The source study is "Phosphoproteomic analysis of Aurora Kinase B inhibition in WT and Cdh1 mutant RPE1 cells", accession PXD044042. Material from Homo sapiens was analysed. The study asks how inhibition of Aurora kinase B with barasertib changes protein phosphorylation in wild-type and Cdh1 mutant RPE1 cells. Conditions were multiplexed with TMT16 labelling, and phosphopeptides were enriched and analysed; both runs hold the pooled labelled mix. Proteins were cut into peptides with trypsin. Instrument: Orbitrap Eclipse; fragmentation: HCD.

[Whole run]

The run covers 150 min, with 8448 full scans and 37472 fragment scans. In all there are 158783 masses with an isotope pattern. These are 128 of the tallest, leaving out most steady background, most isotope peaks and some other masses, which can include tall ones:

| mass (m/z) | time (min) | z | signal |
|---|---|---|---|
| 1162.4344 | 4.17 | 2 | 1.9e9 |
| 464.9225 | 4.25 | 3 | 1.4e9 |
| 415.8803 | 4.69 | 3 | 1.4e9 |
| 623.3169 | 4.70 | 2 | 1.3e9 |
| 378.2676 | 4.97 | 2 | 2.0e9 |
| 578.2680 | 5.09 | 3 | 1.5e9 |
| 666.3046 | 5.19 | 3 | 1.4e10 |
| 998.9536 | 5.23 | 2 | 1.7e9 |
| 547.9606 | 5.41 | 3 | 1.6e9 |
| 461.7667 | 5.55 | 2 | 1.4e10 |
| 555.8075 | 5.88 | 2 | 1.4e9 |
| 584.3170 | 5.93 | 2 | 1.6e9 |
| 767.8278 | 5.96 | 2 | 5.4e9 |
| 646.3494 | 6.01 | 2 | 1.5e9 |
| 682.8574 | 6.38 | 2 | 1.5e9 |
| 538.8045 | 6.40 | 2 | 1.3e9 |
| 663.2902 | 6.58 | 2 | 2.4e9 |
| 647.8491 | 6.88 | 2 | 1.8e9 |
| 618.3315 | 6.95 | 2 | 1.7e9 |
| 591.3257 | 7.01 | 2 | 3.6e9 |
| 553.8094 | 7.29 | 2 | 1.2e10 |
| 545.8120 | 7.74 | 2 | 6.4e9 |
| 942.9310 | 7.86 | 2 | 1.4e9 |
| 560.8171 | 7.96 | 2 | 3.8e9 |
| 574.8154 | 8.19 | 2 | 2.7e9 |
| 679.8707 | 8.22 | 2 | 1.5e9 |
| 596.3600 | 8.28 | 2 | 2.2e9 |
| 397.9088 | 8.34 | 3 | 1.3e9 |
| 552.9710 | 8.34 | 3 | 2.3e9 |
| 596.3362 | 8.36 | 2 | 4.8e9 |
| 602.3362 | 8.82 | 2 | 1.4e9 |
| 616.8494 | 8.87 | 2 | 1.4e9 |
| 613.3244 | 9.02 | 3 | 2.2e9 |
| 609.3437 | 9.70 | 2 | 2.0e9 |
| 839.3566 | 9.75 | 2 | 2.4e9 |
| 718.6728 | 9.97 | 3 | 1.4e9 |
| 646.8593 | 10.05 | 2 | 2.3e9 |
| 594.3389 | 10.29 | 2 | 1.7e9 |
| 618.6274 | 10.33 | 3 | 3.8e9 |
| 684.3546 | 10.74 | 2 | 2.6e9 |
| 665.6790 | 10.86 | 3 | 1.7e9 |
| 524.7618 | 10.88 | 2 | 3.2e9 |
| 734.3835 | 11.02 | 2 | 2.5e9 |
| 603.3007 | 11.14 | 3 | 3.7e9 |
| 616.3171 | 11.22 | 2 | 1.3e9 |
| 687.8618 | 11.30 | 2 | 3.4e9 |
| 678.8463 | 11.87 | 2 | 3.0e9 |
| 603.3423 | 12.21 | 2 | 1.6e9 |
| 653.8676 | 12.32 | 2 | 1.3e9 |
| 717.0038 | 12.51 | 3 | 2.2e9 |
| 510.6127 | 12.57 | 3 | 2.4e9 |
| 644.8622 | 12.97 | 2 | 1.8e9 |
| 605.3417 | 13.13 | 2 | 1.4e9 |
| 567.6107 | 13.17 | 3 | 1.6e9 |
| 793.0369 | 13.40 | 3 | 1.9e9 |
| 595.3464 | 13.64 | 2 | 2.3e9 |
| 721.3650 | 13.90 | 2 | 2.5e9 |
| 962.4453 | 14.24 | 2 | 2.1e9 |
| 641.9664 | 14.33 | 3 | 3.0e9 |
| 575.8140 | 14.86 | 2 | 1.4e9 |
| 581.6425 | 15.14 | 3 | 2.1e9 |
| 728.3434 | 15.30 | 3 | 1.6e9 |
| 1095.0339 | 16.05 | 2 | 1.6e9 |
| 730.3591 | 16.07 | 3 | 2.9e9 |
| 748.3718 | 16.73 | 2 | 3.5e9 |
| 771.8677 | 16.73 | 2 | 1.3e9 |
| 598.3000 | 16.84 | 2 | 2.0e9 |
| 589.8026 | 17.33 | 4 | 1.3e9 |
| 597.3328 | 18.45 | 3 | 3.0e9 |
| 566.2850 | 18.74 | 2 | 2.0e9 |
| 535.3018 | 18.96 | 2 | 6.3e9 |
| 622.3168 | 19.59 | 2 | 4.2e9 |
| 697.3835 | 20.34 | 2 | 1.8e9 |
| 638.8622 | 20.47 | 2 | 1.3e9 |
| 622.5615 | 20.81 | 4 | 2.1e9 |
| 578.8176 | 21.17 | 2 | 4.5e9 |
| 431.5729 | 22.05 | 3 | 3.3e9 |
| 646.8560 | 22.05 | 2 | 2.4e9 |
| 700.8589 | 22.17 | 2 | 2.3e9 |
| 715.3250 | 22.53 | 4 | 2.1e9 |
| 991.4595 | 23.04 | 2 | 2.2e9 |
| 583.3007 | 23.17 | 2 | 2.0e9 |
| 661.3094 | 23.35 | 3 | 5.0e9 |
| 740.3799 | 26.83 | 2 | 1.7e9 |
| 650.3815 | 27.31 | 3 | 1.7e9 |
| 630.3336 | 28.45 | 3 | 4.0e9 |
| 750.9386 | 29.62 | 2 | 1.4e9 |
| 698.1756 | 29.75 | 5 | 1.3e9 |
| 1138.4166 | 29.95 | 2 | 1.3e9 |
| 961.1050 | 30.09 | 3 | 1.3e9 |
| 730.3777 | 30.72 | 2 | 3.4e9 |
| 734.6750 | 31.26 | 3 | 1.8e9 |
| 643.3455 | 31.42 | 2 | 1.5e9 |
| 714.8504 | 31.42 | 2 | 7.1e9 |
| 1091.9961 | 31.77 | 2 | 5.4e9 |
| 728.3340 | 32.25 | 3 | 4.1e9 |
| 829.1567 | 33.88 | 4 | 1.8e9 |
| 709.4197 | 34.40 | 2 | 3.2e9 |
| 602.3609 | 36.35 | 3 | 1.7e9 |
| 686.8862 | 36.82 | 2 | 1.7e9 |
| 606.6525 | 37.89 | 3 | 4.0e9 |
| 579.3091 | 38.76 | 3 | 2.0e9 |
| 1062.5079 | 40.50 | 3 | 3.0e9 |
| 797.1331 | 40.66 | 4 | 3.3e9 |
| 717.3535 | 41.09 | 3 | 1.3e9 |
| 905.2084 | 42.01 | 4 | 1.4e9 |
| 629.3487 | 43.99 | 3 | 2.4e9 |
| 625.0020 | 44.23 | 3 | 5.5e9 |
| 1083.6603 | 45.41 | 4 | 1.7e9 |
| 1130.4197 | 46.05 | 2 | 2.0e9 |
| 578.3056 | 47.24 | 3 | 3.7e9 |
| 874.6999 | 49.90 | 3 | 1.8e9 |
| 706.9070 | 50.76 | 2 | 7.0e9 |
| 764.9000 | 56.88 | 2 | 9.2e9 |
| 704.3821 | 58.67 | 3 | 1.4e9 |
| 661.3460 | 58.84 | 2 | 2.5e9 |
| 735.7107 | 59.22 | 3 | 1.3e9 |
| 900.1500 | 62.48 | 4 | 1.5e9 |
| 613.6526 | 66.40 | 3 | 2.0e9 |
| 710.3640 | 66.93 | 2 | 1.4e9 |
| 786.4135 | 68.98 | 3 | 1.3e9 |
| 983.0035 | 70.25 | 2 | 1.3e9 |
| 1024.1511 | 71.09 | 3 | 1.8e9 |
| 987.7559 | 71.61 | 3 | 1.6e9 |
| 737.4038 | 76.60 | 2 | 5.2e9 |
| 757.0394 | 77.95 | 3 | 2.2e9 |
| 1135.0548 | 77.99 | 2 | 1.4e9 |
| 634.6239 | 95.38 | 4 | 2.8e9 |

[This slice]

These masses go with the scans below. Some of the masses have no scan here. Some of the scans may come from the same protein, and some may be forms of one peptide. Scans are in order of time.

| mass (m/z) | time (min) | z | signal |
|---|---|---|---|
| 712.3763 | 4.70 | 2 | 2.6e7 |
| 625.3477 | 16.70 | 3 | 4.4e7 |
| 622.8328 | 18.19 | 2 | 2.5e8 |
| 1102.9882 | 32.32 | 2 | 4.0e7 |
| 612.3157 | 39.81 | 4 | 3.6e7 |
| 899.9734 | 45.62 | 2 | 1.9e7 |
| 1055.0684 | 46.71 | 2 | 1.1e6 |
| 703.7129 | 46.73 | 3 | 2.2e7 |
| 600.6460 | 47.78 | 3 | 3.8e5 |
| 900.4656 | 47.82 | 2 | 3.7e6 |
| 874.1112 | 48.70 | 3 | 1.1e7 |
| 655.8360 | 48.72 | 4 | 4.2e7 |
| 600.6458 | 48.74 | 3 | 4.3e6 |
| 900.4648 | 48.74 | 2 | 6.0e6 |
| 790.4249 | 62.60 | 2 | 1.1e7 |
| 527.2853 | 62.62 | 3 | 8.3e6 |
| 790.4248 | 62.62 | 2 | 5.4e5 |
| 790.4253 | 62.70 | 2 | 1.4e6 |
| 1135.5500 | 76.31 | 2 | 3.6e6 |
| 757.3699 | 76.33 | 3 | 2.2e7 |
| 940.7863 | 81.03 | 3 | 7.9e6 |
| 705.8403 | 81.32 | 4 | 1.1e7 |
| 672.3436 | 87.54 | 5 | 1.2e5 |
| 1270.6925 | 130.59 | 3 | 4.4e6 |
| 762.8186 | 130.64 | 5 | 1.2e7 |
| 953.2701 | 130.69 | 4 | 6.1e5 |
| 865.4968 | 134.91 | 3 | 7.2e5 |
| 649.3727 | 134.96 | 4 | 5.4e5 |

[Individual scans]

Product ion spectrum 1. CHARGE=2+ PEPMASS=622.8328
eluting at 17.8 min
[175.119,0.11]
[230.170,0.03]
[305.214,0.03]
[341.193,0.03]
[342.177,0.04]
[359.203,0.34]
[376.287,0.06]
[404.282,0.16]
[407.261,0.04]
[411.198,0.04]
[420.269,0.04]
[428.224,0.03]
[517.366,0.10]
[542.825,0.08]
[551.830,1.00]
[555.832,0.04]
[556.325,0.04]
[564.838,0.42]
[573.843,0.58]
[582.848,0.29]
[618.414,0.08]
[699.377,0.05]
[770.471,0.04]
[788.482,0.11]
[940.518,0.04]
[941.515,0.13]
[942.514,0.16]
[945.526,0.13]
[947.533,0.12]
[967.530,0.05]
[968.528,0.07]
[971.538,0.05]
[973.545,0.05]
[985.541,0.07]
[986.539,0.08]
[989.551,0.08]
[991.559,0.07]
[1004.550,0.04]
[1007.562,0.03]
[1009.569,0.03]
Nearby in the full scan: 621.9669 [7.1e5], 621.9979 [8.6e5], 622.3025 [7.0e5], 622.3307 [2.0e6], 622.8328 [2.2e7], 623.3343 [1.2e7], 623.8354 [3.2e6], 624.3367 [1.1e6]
Best match: (tmtpro)-VLTTS(ph)PSR - fairly confident
Identified fragments: 573.843 is precursor-H3PO4 2+, 359.203 is y3, 404.282 is b1, 175.119 is y1, 788.482 is b5-H3PO4, 517.366 is b2, 618.414 is b3, 376.287 is a1, 342.177 is y3-NH3, 305.214 is whole tag, 341.193 is y3-H2O, 428.224 is y4-H3PO4

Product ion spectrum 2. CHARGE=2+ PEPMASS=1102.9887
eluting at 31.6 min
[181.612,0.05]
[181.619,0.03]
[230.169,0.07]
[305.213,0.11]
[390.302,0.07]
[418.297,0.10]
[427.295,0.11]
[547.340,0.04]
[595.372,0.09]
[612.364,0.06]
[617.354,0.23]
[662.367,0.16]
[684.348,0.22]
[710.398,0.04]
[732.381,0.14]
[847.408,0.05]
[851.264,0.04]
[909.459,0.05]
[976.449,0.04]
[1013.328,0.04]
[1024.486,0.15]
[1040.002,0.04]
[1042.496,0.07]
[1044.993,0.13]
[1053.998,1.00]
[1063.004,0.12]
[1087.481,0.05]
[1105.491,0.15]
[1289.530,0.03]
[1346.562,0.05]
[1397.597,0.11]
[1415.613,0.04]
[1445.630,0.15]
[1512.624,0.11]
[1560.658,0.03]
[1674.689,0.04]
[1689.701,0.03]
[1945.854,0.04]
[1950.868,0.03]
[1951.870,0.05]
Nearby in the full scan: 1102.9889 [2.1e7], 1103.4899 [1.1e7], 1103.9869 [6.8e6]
Best match: (tmtpro)-LEDPC(cam)PPS(ph)FC(cam)S(ph)K(tmtpro) - fairly confident
Identified fragments: 1053.998 is precursor-H3PO4 2+, 662.367 is b3, 1445.630 is y9-H3PO4, 305.213 is whole tag, 418.297 is b1, 390.302 is a1, 547.340 is b2, 1689.701 is y11-H3PO4, 1560.658 is y10-H3PO4

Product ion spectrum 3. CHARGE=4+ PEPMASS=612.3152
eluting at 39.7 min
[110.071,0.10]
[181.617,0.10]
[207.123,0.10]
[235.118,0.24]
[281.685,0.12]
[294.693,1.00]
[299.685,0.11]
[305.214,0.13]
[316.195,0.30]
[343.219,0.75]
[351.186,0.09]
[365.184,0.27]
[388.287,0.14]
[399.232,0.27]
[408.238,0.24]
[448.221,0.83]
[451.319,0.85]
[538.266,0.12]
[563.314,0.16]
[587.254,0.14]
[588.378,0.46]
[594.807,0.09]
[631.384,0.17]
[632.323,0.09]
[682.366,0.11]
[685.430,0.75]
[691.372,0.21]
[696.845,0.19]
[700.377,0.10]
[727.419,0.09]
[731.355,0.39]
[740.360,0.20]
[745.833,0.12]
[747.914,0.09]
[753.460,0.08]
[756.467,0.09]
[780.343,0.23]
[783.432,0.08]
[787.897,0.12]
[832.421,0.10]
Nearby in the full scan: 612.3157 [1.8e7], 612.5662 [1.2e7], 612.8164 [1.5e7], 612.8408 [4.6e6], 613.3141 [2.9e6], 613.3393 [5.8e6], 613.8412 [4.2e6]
Best match: (tmtpro)-TRS(ph)PS(ph)PTLGESLAPHK(tmtpro) - fairly confident
Identified fragments: 294.693 is y2 2+, 451.319 is y1, 448.221 is b5-H3PO4 2+, 343.219 is y3 2+, 685.430 is y3, 588.378 is y2, 316.195 is b3-H3PO4 2+, 365.184 is b3 2+, 235.118 is internal PH, 780.343 is b11-H2O 2+, 740.360 is b11-H3PO4 2+, 696.845 is b10-H3PO4 2+, 631.384 is b3-H3PO4, 563.314 is y8-NH3 2+, 587.254 is b7-H2O 2+, 305.214 is whole tag, 745.833 is b10 2+, 281.685 is b2 2+, 832.421 is b13-H3PO4 2+, 207.123 is internal PH-CO, 110.071 is imm H, 632.323 is b9-H3PO4 2+, 756.467 is y4, 727.419 is y11 2+

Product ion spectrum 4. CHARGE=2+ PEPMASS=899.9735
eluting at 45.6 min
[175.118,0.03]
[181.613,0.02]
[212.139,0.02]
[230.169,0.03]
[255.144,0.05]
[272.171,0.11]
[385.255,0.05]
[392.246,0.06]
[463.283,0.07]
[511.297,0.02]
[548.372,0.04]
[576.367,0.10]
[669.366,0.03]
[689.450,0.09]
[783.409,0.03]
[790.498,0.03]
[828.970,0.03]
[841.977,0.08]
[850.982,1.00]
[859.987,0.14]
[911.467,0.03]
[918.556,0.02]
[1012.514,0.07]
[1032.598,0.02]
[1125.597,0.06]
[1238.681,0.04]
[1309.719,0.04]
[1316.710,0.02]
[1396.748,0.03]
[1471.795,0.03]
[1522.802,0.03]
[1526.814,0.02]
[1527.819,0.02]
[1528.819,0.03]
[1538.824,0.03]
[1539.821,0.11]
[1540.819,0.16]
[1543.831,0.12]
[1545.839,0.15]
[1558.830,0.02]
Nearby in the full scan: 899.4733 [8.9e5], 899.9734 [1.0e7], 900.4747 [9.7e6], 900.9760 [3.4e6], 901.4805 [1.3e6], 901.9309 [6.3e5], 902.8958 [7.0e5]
Best match: (tmtpro)-SALLTQNGTGS(ph)LPR - fairly confident; else (tmtpro)-SALLTQNGT(ph)GSLPR - doubtful
Same sequence; the site is what is uncertain.
Identified fragments under the best match: 850.982 is precursor-H3PO4 2+, 272.171 is y2, 576.367 is b3, 689.450 is b4, 463.283 is b2, 1012.514 is y10-H3PO4, 1125.597 is y11-H3PO4, 392.246 is b1, 255.144 is y2-NH3, 385.255 is y3, 1309.719 is y13-H3PO4, 1238.681 is y12-H3PO4, 548.372 is a3, 790.498 is b5, 669.366 is y7-H3PO4, 175.118 is y1, 783.409 is y8-H3PO4, 911.467 is y9-H3PO4, 918.556 is b6, 1316.710 is b11-H3PO4, 511.297 is y5-H3PO4, 1032.598 is b7

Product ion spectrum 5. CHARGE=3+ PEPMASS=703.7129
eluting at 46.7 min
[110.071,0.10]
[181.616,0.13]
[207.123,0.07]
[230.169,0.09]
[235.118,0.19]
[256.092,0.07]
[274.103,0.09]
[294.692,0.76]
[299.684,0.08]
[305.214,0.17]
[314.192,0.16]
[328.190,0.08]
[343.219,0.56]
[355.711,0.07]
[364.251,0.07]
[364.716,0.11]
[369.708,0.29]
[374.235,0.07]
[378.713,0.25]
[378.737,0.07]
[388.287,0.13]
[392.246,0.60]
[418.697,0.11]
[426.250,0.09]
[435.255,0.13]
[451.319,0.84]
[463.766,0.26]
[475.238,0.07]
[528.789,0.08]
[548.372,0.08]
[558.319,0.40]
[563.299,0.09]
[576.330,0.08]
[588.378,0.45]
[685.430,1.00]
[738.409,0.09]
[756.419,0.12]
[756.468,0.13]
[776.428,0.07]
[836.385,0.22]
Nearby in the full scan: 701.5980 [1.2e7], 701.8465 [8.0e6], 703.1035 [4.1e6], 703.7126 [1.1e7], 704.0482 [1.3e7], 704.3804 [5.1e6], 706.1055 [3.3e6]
Relative to scan 3, the neutral mass is about 337.11 Da lighter. The peaks in common include that scan's y1, y2, y2 2+, y3, y3 2+ and y4.
Best match: (tmtpro)-SPS(ph)PTLGESLAPHK(tmtpro) - fairly confident; else (tmtpro)-SPSPT(ph)LGESLAPHK(tmtpro) - doubtful
Same sequence; the site is what is uncertain.
Identified fragments under the best match: 685.430 is y3, 451.319 is y1, 294.692 is y2 2+, 392.246 is b1, 343.219 is y3 2+, 588.378 is y2, 558.319 is b3-H3PO4, 836.385 is b5-H2O, 235.118 is internal PH, 305.214 is whole tag, 756.468 is y4, 756.419 is b5-H3PO4, 110.071 is imm H, 274.103 is internal GES, 256.092 is internal GES-H2O, 207.123 is internal PH-CO, 364.251 is a1, 378.737 is y4 2+

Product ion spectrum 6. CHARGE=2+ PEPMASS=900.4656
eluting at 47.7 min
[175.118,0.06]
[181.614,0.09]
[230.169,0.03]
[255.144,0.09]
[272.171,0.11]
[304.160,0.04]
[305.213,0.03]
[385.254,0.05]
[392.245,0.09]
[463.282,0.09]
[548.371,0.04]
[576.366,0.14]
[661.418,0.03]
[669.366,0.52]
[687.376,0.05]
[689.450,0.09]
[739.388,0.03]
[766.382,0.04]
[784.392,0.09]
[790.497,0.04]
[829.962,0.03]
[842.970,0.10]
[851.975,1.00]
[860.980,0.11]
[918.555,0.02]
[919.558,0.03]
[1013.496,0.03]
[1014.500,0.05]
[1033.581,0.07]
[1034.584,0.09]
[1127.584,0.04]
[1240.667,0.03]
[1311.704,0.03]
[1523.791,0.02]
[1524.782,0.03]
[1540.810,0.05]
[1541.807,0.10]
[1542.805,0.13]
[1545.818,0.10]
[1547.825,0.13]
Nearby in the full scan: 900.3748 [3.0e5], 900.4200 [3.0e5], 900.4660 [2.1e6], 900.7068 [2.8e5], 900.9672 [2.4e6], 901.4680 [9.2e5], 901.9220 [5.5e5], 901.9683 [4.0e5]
Compared with scan 4, this peptide measures about 0.98 Da heavier. Recurring here: that scan's b2, b3, b4, b5, b6, y1, y2 and y3. Moved by the same mass: that scan's b7 to 1033.581.
Best match: (tmtpro)-SALLTQN(deam)GT(ph)GSLPR - fairly confident
Identified fragments: 669.366 is y7-H3PO4, 576.366 is b3, 272.171 is y2, 255.144 is y2-NH3, 392.245 is b1, 463.282 is b2, 689.450 is b4, 784.392 is y8-H3PO4, 1033.581 is b7, 175.118 is y1, 385.254 is y3, 548.371 is a3, 790.497 is b5, 1013.496 is y10-H3PO4, 305.213 is whole tag, 918.555 is b6

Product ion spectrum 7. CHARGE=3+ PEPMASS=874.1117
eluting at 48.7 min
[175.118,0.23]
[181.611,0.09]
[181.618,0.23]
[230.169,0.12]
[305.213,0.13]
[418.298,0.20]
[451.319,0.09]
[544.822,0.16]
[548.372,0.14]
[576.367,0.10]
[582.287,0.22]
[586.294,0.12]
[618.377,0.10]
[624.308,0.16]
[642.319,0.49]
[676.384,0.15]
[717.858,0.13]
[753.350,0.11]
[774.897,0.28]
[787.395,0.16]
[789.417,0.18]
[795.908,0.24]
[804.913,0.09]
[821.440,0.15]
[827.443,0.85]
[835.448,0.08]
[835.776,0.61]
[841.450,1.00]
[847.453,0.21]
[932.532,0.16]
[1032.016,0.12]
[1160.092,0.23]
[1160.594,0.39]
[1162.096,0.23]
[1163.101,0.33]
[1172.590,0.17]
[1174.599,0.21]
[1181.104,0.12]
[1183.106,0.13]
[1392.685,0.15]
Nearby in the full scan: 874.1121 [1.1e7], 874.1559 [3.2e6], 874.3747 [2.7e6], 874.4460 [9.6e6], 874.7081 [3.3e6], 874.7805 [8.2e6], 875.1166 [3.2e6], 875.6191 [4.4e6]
Best match: (tmtpro)-IGTLQDRPPS(ph)PFREPPGSER - fairly confident
Identified fragments: 841.450 is precursor-H3PO4 3+, 642.319 is y6, 795.908 is y14-H3PO4 2+, 175.118 is y1, 418.298 is b1, 932.532 is b6, 544.822 is b7 2+, 624.308 is y6-H2O, 676.384 is b10-H3PO4 2+, 548.372 is a3, 717.858 is y13-H3PO4 2+, 305.213 is whole tag, 586.294 is y10 2+, 753.350 is y7-H2O, 576.367 is b3

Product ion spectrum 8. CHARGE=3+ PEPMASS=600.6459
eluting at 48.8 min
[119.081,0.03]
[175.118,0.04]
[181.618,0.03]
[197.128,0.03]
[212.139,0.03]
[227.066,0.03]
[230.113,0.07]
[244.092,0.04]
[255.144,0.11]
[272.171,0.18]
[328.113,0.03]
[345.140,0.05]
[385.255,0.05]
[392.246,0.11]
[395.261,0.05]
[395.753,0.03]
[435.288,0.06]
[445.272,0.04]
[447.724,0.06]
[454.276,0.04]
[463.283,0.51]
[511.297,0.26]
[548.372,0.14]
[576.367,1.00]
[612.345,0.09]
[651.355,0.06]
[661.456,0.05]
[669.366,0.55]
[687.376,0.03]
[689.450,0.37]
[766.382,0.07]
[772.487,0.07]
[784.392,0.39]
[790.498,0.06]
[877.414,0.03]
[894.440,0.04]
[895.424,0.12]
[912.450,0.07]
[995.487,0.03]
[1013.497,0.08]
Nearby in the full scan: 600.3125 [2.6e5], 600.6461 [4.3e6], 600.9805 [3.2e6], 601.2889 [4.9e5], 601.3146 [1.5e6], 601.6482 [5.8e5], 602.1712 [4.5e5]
Same neutral mass as scan 6, at another charge. A modification may sit on another residue here, which would move the fragments between the two sites. Recurring here: scan 6's b1, b2, b3, b4, b5, y1, y2 and y3.
Best match: (tmtpro)-SALLTQN(deam)GTGS(ph)LPR - fairly confident
Identified fragments: 576.367 is b3, 669.366 is y7-H3PO4, 463.283 is b2, 784.392 is y8-H3PO4, 689.450 is b4, 511.297 is y5-H3PO4, 272.171 is y2, 548.372 is a3, 255.144 is y2-NH3, 392.246 is b1, 612.345 is y6-H3PO4, 1013.497 is y10-H3PO4, 912.450 is y9-H3PO4, 772.487 is b5-H2O, 230.113 is internal TQ, 790.498 is b5, 435.288 is a2, 345.140 is internal TQN(deam), 661.456 is a4, 385.255 is y3, 175.118 is y1, 445.272 is b2-H2O, 454.276 is y4-H3PO4, 244.092 is internal QN(deam)

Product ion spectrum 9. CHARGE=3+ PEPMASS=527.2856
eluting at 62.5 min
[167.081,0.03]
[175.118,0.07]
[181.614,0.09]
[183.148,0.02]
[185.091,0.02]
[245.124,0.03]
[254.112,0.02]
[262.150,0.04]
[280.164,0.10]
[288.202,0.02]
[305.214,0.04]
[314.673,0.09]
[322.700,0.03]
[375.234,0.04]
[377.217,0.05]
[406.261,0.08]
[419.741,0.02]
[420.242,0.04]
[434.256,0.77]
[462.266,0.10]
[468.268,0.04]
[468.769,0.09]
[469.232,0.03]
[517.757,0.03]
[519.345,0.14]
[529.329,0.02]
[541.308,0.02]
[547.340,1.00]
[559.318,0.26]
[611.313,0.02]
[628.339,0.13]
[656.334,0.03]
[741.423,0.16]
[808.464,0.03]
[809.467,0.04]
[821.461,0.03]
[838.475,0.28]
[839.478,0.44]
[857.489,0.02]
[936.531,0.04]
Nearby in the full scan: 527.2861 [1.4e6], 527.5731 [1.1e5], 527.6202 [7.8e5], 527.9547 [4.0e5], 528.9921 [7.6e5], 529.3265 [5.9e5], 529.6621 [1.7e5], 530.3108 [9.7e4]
Best match: (tmtpro)-ELPPLS(ph)PSLSR - confident
Identified fragments: 547.340 is b2, 434.256 is b1, 838.475 is y8-H3PO4, 559.318 is y5, 741.423 is y7-H3PO4, 519.345 is a2, 628.339 is y6-H3PO4, 280.164 is y5 2+, 462.266 is y4, 314.673 is y6-H3PO4 2+, 406.261 is a1, 175.118 is y1, 375.234 is y3, 468.268 is y9-H3PO4 2+, 305.214 is whole tag, 262.150 is y2, 245.124 is y2-NH3, 167.081 is internal PS-H2O, 541.308 is y5-H2O, 185.091 is internal PS, 529.329 is b2-H2O, 419.741 is y8-H3PO4 2+

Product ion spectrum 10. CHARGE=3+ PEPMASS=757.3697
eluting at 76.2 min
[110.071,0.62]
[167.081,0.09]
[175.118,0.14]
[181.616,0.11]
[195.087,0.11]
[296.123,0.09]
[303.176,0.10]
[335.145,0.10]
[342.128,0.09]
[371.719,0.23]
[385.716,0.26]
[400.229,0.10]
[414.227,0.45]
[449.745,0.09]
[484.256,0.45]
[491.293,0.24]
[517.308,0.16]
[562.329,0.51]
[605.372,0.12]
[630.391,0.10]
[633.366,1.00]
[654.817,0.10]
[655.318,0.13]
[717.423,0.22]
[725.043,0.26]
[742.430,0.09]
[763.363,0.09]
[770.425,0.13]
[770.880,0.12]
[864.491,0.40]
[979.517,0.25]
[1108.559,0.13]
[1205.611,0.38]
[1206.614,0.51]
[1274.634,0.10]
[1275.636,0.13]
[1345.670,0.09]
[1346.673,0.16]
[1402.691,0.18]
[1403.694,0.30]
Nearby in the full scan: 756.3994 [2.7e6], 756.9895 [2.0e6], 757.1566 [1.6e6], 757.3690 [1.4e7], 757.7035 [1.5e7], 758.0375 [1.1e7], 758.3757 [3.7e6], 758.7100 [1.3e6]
Best match: (tmtpro)-WAAHGAS(ph)PEDFSLTLGAR - confident
Identified fragments: 633.366 is b3, 110.071 is imm H, 1206.614 is y11 isotope, 562.329 is b2, 414.227 is b5 2+, 484.256 is b7-H3PO4 2+, 864.491 is y8, 1205.611 is y11, 1403.694 is y14-H3PO4 isotope, 385.716 is b4 2+, 979.517 is y9, 491.293 is b1, 717.423 is y7, 1402.691 is y14-H3PO4, 517.308 is y5, 175.118 is y1, 1108.559 is y10, 770.425 is b4, 1275.636 is y12-H3PO4 isotope, 655.318 is b10-H3PO4 2+ isotope, 605.372 is a3, 195.087 is internal HG, 630.391 is y6, 654.817 is b10-H3PO4 2+, 1274.634 is y12-H3PO4, 303.176 is y3, 342.128 is internal PED, 449.745 is b6 2+, 1345.670 is y13-H3PO4, 742.430 is a4

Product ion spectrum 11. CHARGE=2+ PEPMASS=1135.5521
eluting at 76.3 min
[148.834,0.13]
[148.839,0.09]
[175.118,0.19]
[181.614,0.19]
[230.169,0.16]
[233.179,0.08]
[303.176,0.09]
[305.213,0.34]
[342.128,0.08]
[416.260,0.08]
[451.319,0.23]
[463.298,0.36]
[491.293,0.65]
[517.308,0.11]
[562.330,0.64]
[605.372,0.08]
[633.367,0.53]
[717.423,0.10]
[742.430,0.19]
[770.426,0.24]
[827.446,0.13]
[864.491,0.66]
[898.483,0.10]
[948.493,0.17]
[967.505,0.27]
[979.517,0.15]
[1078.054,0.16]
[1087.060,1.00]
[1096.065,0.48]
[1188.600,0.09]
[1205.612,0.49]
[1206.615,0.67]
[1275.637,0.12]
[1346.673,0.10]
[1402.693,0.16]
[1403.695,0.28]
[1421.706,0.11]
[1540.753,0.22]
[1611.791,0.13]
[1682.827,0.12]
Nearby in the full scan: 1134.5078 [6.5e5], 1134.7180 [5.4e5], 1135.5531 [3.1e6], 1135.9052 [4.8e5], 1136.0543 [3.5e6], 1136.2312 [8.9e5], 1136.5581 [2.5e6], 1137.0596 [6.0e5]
The same neutral mass as scan 10, at another charge and at about the same time. Shared peaks include that scan's b4, y1, y3, y5, y7, y8, y9 and y11.
Best match: (tmtpro)-WAAHGAS(ph)PEDFSLTLGAR - confident
Identified fragments: 1206.615 is y11 isotope, 864.491 is y8, 491.293 is b1, 562.330 is b2, 633.367 is b3, 1205.612 is y11, 463.298 is a1, 305.213 is whole tag, 967.505 is b7-H3PO4, 770.426 is b4, 175.118 is y1, 742.430 is a4, 1402.693 is y14-H3PO4, 979.517 is y9, 827.446 is b5, 517.308 is y5, 717.423 is y7, 898.483 is b6, 303.176 is y3, 605.372 is a3, 416.260 is y4, 342.128 is internal PED

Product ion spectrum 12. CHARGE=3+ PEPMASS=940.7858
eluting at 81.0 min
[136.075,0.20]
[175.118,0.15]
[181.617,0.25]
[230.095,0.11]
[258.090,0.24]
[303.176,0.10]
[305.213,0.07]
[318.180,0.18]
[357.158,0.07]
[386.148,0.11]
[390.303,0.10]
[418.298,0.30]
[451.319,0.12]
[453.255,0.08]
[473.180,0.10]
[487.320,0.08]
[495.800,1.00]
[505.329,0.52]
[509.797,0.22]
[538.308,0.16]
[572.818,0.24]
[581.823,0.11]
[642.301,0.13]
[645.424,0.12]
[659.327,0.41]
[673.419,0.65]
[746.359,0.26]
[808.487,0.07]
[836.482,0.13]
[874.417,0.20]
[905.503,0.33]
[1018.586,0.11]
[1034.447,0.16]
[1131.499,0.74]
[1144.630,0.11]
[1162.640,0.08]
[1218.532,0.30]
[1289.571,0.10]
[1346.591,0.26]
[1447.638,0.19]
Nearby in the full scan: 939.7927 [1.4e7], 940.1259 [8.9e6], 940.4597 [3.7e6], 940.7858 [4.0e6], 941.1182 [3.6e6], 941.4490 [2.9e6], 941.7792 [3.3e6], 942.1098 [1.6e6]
Best match: (tmtpro)-LSPAYS(ph)LGSLTGASPC(cam)QSPC(cam)VQR - confident
Identified fragments: 1131.499 is y9, 673.419 is b4, 505.329 is b2, 659.327 is y5, 905.503 is b6-H3PO4, 1218.532 is y10, 418.298 is b1, 746.359 is y6, 1346.591 is y12, 258.090 is internal PC(cam), 136.075 is imm Y, 874.417 is y7, 1447.638 is y13, 1034.447 is y8, 175.118 is y1, 642.301 is y5-NH3, 836.482 is b5, 645.424 is a4, 1018.586 is b7-H3PO4, 230.095 is internal PC(cam)-CO, 386.148 is internal PC(cam)Q, 303.176 is y2, 1289.571 is y11, 390.303 is a1, 473.180 is internal SPC(cam)Q, 487.320 is b2-H2O, 1162.640 is b9-H3PO4, 808.487 is a5, 305.213 is whole tag, 357.158 is internal PC(cam)V

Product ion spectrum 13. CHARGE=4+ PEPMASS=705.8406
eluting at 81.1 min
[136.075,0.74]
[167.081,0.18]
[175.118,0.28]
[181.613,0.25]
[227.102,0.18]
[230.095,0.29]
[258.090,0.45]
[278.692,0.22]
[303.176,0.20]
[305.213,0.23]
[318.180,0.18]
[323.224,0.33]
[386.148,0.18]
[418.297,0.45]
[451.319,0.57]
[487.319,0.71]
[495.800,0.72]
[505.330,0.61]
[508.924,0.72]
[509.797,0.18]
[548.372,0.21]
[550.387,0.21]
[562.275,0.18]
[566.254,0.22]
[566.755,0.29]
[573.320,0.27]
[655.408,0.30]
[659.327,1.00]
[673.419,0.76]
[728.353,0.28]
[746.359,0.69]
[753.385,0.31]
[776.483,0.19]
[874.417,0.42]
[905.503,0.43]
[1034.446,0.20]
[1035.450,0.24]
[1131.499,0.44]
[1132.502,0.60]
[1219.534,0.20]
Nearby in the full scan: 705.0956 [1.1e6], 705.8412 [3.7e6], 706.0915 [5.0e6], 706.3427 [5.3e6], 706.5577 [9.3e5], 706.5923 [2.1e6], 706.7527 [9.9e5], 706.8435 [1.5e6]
The same neutral mass as scan 12, in a different charge state and at about the same time. The peaks in common include scan 12's b4, y1, y2, y5, y6, y7, y8 and y9.
Best match: (tmtpro)-LSPAYS(ph)LGSLTGASPC(cam)QSPC(cam)VQR - tentative; else (tmtpro)-LS(ph)PAYSLGSLTGASPC(cam)QSPC(cam)VQR - doubtful; else (tmtpro)-LSPAYSLGSLTGAS(ph)PC(cam)QSPC(cam)VQR - doubtful
Same sequence; the site is what is uncertain.
Identified fragments under the best match: 659.327 is y5, 673.419 is b4, 136.075 is imm Y, 487.319 is b2-H2O, 746.359 is y6, 505.330 is b2, 1132.502 is y9 isotope, 258.090 is internal PC(cam), 418.297 is b1, 1131.499 is y9, 905.503 is b6-H3PO4, 874.417 is y7, 655.408 is b4-H2O, 566.755 is y9 2+ isotope, 230.095 is internal PC(cam)-CO, 728.353 is y6-H2O, 175.118 is y1, 1035.450 is y8 isotope, 305.213 is whole tag, 566.254 is y9 2+, 303.176 is y2, 1034.446 is y8, 562.275 is y4, 386.148 is internal PC(cam)Q

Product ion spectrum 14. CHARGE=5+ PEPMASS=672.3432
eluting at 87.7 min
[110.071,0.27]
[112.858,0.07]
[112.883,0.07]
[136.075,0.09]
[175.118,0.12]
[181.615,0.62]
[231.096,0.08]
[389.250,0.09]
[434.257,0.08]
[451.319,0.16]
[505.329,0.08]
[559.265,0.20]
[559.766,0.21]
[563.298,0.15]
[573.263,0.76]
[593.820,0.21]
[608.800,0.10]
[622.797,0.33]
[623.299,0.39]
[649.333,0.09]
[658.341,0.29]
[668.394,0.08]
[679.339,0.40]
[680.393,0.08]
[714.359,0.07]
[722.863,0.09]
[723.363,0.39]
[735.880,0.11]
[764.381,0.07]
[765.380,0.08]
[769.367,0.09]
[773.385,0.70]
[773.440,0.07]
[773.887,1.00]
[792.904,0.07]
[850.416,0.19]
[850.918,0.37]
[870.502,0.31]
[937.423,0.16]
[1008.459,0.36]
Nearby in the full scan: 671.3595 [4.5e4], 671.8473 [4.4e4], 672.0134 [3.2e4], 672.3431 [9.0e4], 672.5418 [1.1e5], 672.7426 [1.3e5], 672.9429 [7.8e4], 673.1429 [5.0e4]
Best match: (tmtpro)-EEMQDAHVILNDITEEC(cam)RPPSSLITR - confident
Identified fragments: 773.887 is y13 2+ isotope, 573.263 is b7 2+, 773.385 is y13 2+, 679.339 is b9 2+, 623.299 is b8 2+ isotope, 850.918 is b12 2+ isotope, 1008.459 is b6, 622.797 is b8 2+, 870.502 is y8, 658.341 is y11 2+, 110.071 is imm H, 593.820 is y10 2+, 850.416 is b12 2+, 937.423 is b5, 563.298 is b2, 175.118 is y1, 735.880 is b10 2+, 722.863 is y12 2+, 649.333 is y11-H2O 2+, 389.250 is y3, 231.096 is internal TE, 434.257 is b1, 764.381 is y13-H2O 2+, 792.904 is b11 2+

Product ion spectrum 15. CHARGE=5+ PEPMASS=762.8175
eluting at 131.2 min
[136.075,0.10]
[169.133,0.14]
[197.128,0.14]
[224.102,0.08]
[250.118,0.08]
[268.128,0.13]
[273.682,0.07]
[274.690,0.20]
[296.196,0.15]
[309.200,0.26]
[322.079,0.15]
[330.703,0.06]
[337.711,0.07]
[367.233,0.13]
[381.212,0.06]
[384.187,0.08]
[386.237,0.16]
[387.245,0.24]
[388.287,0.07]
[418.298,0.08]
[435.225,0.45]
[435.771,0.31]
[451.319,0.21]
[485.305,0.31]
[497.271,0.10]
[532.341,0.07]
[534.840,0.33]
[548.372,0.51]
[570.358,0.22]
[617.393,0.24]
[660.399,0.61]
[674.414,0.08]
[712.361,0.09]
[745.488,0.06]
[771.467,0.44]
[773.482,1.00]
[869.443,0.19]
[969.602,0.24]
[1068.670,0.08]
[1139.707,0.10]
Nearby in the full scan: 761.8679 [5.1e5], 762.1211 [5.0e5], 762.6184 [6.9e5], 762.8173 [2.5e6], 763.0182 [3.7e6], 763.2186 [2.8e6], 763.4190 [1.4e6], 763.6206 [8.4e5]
Best match: (tmtpro)-LGGQLPVVAISLSEYPASGALSQPTSIPGS(ph)PK(tmtpro) - fairly confident
Identified fragments: 773.482 is b5, 660.399 is b4, 548.372 is y2, 435.225 is y5 2+, 771.467 is y5-H3PO4, 309.200 is y3-H3PO4 2+, 617.393 is y3-H3PO4, 969.602 is b7, 451.319 is y1, 274.690 is y2 2+, 869.443 is y5, 386.237 is y5-H3PO4 2+, 296.196 is internal PVV, 322.079 is internal PGS(ph), 169.133 is internal PV-CO, 197.128 is internal PV, 367.233 is internal PVVA, 1139.707 is b9, 136.075 is imm Y, 497.271 is internal PASGAL, 384.187 is internal PASGA, 674.414 is y4-H3PO4, 1068.670 is b8, 418.298 is b1, 532.341 is b3, 337.711 is y4-H3PO4 2+, 745.488 is a5

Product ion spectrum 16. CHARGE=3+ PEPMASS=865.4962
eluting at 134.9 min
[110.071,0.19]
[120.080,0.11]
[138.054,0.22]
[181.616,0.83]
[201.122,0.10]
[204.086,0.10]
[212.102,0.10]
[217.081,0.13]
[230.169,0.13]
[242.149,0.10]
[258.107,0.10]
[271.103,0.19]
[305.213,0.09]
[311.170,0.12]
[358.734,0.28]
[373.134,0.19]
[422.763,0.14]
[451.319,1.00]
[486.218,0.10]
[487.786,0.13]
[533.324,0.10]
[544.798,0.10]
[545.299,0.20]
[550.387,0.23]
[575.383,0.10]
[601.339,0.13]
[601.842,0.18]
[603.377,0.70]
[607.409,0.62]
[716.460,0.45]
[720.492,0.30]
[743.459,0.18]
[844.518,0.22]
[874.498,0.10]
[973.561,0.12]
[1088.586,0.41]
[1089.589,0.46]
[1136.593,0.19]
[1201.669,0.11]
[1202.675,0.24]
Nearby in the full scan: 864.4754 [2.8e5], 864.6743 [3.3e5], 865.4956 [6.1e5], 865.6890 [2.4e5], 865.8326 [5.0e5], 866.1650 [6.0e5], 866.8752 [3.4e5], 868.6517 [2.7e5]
Best match: (tmtpro)-AGGILQEDISEAC(cam)LILGVK(tmtpro) - confident
Identified fragments: 451.319 is y1, 603.377 is b4, 607.409 is y3, 1089.589 is b8 isotope, 716.460 is b5, 1088.586 is b8, 720.492 is y4, 550.387 is y2, 844.518 is b6, 373.134 is internal QED, 217.081 is internal SE, 973.561 is b7, 1201.669 is b9, 486.218 is internal LQED, 201.122 is internal IS, 242.149 is internal LQ, 258.107 is internal QE, 575.383 is a4, 305.213 is whole tag

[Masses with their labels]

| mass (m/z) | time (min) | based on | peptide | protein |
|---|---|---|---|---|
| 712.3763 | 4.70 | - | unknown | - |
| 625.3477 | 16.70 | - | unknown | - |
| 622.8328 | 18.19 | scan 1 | (tmtpro)-VLTTS(ph)PSR | PHLDB1 |
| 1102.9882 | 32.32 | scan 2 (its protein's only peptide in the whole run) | (tmtpro)-LEDPC(cam)PPS(ph)FC(cam)S(ph)K(tmtpro) | NOTCH4 (rests on one peptide) |
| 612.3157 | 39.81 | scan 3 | (tmtpro)-TRS(ph)PS(ph)PTLGESLAPHK(tmtpro) | PHLDB1 |
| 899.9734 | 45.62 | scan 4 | (tmtpro)-SALLTQNGTGS(ph)LPR (site uncertain) | PHLDB1 |
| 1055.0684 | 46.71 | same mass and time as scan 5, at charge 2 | (tmtpro)-SPS(ph)PTLGESLAPHK(tmtpro) (site uncertain) | PHLDB1 |
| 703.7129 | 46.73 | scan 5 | (tmtpro)-SPS(ph)PTLGESLAPHK(tmtpro) (site uncertain) | PHLDB1 |
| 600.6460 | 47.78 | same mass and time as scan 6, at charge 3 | (tmtpro)-SALLTQN(deam)GT(ph)GSLPR | PHLDB1 |
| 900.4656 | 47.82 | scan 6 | (tmtpro)-SALLTQN(deam)GT(ph)GSLPR | PHLDB1 |
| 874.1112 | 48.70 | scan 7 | (tmtpro)-IGTLQDRPPS(ph)PFREPPGSER | PHLDB1 |
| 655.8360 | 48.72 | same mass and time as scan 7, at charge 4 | (tmtpro)-IGTLQDRPPS(ph)PFREPPGSER | PHLDB1 |
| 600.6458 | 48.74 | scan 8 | (tmtpro)-SALLTQN(deam)GTGS(ph)LPR | PHLDB1 |
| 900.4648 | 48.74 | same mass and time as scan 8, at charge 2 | (tmtpro)-SALLTQN(deam)GTGS(ph)LPR | PHLDB1 |
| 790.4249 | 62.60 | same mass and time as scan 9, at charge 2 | (tmtpro)-ELPPLS(ph)PSLSR | PHLDB1 |
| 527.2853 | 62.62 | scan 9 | (tmtpro)-ELPPLS(ph)PSLSR | PHLDB1 |
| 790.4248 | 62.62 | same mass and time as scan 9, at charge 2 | (tmtpro)-ELPPLS(ph)PSLSR | PHLDB1 |
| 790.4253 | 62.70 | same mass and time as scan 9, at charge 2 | (tmtpro)-ELPPLS(ph)PSLSR | PHLDB1 |
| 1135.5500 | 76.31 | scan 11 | (tmtpro)-WAAHGAS(ph)PEDFSLTLGAR | PHLDB1 |
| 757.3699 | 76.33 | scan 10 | (tmtpro)-WAAHGAS(ph)PEDFSLTLGAR | PHLDB1 |
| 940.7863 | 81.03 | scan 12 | (tmtpro)-LSPAYS(ph)LGSLTGASPC(cam)QSPC(cam)VQR | PHLDB1 |
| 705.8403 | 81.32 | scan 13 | (tmtpro)-LSPAYS(ph)LGSLTGASPC(cam)QSPC(cam)VQR (site uncertain) | PHLDB1 |
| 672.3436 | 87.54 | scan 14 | (tmtpro)-EEMQDAHVILNDITEEC(cam)RPPSSLITR | ILKAP |
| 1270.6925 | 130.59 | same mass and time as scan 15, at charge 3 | (tmtpro)-LGGQLPVVAISLSEYPASGALSQPTSIPGS(ph)PK(tmtpro) | PHLDB1 |
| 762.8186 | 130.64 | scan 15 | (tmtpro)-LGGQLPVVAISLSEYPASGALSQPTSIPGS(ph)PK(tmtpro) | PHLDB1 |
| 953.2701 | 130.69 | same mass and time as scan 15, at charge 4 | (tmtpro)-LGGQLPVVAISLSEYPASGALSQPTSIPGS(ph)PK(tmtpro) | PHLDB1 |
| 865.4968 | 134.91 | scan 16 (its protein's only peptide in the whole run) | (tmtpro)-AGGILQEDISEAC(cam)LILGVK(tmtpro) | AASS (rests on one peptide) |
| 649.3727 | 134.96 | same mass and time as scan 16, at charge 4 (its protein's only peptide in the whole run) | (tmtpro)-AGGILQEDISEAC(cam)LILGVK(tmtpro) | AASS (rests on one peptide) |

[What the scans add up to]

- Scans 1, 3, 4, 5, 6, 7, 8, 9, 10, 11, 12, 13 and 15: 9 peptides of Pleckstrin homology-like domain family B member 1 (PHLDB1, Q86UU1). These scans cover residues 352-383, 395-422, 456-466, 495-512, 516-531, 538-560 and 1007-1020 of its 1377 residues.